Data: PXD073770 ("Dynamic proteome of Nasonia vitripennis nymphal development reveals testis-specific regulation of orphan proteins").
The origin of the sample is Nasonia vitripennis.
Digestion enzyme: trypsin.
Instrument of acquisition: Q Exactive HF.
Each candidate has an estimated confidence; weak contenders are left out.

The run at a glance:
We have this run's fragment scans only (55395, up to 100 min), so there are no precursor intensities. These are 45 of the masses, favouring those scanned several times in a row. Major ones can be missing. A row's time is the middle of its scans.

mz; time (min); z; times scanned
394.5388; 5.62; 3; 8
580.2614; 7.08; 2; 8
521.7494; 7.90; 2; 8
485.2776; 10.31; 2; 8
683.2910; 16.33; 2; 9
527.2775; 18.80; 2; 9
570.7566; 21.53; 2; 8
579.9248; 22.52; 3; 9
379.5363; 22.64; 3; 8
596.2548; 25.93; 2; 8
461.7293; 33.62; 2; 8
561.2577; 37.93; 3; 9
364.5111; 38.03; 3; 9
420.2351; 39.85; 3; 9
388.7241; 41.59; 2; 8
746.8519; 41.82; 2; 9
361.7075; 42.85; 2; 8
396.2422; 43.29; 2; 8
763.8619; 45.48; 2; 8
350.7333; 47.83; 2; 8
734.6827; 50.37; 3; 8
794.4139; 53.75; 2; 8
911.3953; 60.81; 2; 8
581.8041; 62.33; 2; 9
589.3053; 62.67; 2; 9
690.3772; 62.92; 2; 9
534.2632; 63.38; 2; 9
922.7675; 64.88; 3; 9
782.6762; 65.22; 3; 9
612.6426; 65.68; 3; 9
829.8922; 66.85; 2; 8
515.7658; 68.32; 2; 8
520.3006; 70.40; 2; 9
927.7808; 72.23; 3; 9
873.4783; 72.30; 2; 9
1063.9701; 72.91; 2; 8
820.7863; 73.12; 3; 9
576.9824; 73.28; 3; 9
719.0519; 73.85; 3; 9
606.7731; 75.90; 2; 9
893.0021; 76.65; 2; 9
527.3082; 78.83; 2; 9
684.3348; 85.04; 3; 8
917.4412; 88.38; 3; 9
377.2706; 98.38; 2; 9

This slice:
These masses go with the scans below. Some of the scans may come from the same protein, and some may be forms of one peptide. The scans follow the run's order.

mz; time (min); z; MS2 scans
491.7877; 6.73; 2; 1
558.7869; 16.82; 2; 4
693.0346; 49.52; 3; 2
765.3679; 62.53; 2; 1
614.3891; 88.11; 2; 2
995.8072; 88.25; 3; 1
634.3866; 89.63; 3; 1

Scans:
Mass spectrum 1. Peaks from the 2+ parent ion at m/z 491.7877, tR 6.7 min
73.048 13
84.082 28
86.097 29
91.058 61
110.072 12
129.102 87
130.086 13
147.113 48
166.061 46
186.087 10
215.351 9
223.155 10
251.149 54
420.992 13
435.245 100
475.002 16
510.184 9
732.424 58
Top candidate: no peptide assigned

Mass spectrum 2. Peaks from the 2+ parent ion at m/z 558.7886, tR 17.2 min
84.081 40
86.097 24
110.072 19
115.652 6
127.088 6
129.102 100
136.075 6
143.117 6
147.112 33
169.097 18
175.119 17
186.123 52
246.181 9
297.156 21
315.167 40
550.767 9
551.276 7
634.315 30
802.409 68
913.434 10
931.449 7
Top candidate: GKEPAPDFQK (high, 90%)
Peak assignments:
84.081  Imm-K-17
129.102  y1-18
147.112  y1
169.097  b2-17
186.123  b2
297.156  b3-18
315.167  b3
634.315  y5
802.409  y7
913.434  y8-18
931.449  y8

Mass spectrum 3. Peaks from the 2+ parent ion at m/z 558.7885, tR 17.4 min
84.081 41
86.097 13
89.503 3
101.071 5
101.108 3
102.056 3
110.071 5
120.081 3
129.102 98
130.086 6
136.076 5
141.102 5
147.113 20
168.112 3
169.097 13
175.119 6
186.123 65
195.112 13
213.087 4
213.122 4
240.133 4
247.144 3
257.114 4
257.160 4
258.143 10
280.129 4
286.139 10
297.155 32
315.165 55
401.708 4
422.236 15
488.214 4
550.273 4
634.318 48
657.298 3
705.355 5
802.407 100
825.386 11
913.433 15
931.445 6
Same precursor as scan 2 and at about the same time. Shared peaks include scan 2's b2, b3, y1, y5, y7 and y8.
Top candidate: GKEPAPDFQK (very high, 99%)
Peak assignments:
84.081  Imm-K-17
101.071  Imm-Q
101.108  Imm-K
102.056  Imm-E
120.081  Imm-F
129.102  y1-18
130.086  y1-17
147.113  y1
168.112  b2-18
169.097  b2-17
186.123  b2
213.087  internal PD
257.160  y2-18
258.143  y2-17
297.155  b3-18
315.165  b3
401.708  y7^2
422.236  y3
488.214  internal PDFQ
550.273  prec-17^2
634.318  y5
705.355  y6
802.407  y7
913.433  y8-18
931.445  y8

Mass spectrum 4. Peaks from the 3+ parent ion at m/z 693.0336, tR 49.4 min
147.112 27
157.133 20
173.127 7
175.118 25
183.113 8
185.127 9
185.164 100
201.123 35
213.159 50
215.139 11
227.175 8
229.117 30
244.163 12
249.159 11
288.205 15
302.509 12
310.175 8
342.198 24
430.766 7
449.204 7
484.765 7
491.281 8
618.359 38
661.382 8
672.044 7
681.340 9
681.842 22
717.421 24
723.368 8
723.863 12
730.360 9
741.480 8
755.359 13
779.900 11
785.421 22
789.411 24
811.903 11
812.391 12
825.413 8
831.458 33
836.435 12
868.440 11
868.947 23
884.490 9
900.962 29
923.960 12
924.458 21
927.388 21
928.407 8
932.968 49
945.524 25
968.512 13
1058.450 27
Top candidate: LVELLM(ox)HEQHNVTSAALR (very high, 99%)
Peak assignments:
157.133  internal AL-28
173.127  internal VT-28
175.118  y1
183.113  internal VT-18
185.127  internal AL
185.164  a2
201.123  internal VT
213.159  b2
227.175  internal LL
229.117  internal VE
288.205  y2
342.198  b3
484.765  y9^2
618.359  y6
681.842  y12^2
717.421  y7
730.360  b12^2
755.359  y13^2
779.900  y14-64^2
811.903  y14^2
831.458  y8
868.440  y15^2
868.947  y15^2 isotope
900.962  y16-64^2
923.960  y16-18^2
924.458  y16-17^2
932.968  y16^2
968.512  y9

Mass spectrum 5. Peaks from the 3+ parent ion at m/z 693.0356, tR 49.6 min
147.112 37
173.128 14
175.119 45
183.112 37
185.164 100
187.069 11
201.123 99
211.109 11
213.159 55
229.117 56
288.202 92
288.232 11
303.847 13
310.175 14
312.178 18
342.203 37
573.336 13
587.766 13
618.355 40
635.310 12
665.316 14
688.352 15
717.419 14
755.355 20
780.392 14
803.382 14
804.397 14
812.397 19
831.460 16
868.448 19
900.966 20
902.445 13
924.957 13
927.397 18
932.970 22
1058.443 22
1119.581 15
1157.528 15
Same precursor as scan 4 and at about the same time. Shared peaks include that scan's y1, y2, y6, y7, y8, y13^2, y15^2 and y16^2.
Top candidate: LVELLM(ox)HEQHNVTSAALR (high, 90%)
Peak assignments:
173.128  internal VT-28
175.119  y1
183.112  internal VT-18
185.164  a2
201.123  internal VT
211.109  internal VE-18
213.159  b2
229.117  internal VE
288.202  y2
342.203  b3
618.355  y6
717.419  y7
755.355  y13^2
803.382  y14-17^2
831.460  y8
868.448  y15^2
900.966  y16-64^2
932.970  y16^2

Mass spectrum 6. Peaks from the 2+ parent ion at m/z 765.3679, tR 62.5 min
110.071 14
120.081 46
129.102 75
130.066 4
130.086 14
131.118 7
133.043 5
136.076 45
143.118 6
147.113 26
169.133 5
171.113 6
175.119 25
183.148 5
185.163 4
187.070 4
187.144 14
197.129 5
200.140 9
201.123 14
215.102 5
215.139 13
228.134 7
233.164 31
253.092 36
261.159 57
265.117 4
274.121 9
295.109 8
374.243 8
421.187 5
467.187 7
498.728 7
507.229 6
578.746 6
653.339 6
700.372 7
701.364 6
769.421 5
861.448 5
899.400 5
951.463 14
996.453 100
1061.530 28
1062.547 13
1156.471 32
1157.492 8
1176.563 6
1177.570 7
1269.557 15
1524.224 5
Top candidate: FLLC(cam)PTQYC(cam)ATR (very high, 99%)
Peak assignments:
120.081  Imm-F
133.043  Imm-C(cam)
136.076  Imm-Y
175.119  y1
233.164  a2
261.159  b2
274.121  internal LC(cam)
374.243  b3
498.728  y8^2
507.229  y4
578.746  y9^2
899.400  y7
996.453  y8
1156.471  y9
1269.557  y10

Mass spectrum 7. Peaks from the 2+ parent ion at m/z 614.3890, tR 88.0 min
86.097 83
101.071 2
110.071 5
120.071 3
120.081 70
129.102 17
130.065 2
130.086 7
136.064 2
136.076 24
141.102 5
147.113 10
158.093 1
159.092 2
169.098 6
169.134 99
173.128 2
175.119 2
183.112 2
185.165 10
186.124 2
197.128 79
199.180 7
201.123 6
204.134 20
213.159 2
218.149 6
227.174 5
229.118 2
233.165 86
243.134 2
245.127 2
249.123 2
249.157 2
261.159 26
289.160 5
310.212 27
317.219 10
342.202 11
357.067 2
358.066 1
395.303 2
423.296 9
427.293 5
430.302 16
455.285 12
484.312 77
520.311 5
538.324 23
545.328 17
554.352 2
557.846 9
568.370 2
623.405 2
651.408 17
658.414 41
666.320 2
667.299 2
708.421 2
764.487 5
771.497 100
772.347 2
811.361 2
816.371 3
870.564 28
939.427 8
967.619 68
Top candidate: IFPVIIDILGK (very high, 99%)
Peak assignments:
86.097  Imm-L/I
120.081  Imm-F
129.102  y1-18
130.086  y1-17
147.113  y1
169.134  internal PV-28
185.165  internal VI-28
186.124  y2-18
197.128  internal PV
199.180  internal II-28
201.123  internal ID-28
204.134  y2
213.159  internal VI
227.174  internal II
229.118  internal ID
233.165  a2
245.127  internal FP
261.159  b2
310.212  internal PVI
317.219  y3
342.202  internal IID
423.296  internal PVII
430.302  y4
455.285  internal IIDI
484.312  y9^2
538.324  internal PVIID
545.328  y5
557.846  y10^2
651.408  internal PVIIDI
658.414  y6
771.497  y7
870.564  y8
967.619  y9

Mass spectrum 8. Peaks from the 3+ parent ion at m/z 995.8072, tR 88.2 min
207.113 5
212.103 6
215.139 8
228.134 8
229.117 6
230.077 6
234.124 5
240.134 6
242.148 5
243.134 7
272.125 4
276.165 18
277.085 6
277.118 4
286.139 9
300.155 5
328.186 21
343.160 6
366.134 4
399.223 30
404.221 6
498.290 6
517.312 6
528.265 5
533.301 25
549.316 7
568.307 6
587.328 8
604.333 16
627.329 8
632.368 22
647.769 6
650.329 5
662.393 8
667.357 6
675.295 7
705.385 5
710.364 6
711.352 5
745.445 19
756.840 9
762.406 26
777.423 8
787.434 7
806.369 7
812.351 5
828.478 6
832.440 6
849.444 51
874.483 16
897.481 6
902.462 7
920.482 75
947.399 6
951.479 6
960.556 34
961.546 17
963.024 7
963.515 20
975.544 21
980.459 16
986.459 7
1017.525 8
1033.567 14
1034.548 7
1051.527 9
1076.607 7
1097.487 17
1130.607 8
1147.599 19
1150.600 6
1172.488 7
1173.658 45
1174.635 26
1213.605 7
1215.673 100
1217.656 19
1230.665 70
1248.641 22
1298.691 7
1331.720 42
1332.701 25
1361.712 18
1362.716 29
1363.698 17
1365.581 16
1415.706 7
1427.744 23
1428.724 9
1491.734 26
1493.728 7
Top candidate: NDTNC(cam)TLQFEAAWALTNIASGTSLQTR isolated at M+2 (moderate, 65%); or NDTN(deam)C(cam)TLQFEAAWALTNIASGTSLQTR isolated at M+1 (very low, 15%); or none of these (very low, 20%)
Deamidation and a 13C precursor both add about 1 Da.
Peak assignments (first sequence):
230.077  b2
272.125  internal EAA
276.165  y2
404.221  y3
517.312  y4
604.333  y5
705.385  y6
762.406  y7
849.444  y8
902.462  y9-18
920.482  y9
947.399  b8
1033.567  y10
1130.607  y21-18^2
1147.599  y11
1230.665  y12-18
1248.641  y12
1361.712  y13
1362.716  y13 isotope
1365.581  b12

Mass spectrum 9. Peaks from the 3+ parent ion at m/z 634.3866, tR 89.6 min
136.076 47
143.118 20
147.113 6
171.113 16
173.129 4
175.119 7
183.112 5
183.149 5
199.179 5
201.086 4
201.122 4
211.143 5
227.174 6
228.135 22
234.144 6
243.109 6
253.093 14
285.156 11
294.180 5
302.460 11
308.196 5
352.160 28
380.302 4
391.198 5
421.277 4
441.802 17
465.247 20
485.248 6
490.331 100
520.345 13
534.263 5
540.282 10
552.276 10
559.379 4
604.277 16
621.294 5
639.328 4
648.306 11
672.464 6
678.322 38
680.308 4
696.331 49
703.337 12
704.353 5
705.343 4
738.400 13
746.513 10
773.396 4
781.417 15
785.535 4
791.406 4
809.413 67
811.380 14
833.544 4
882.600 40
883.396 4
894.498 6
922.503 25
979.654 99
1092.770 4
Top candidate: DHVLSSGILPPLLVLLSK (very high, 99%)
Peak assignments:
143.118  internal GI-28
147.113  y1
171.113  internal GI
173.129  internal LS-28
183.112  internal LS-18
183.149  internal LP-28
199.179  internal IL-28
201.122  internal LS
211.143  internal LP
227.174  internal IL
234.144  y2
253.093  b2
308.196  internal LPP
352.160  b3
421.277  internal ILPP
441.802  y8^2
465.247  b4
490.331  y9^2
520.345  internal PPLLV
534.263  b5-18
552.276  b5
559.379  y5
621.294  b6-18
672.464  y6
678.322  b7-18
696.331  b7
781.417  a8
791.406  b8-18
809.413  b8
882.600  y8
894.498  a9
922.503  b9
979.654  y9

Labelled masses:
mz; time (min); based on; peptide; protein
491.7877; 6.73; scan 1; unknown; -
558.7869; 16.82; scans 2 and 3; GKEPAPDFQK; Importin subunit alpha (A0A7M7G5U8)
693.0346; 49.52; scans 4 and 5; LVELLM(ox)HEQHNVTSAALR; Importin subunit alpha (A0A7M7G5U8)
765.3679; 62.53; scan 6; FLLC(cam)PTQYC(cam)ATR; protein O-GlcNAcase (A0A7M7G462)
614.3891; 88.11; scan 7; IFPVIIDILGK; Importin subunit alpha (A0A7M7G5U8)
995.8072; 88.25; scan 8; NDTNC(cam)TLQFEAAWALTNIASGTSLQTR isolated at M+2 (uncertain); Importin subunit alpha (A0A7M7G5U8), if the peptide is right
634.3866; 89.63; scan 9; DHVLSSGILPPLLVLLSK; Importin subunit alpha (A0A7M7G5U8)

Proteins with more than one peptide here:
- Scans 2, 3, 4, 5, 7 and 9: 4 peptides of Importin subunit alpha (100115840, A0A7M7G5U8). These scans cover residues 196-213, 233-242, 292-309 and 372-382 of its 531 residues. Scan 8 may belong here too.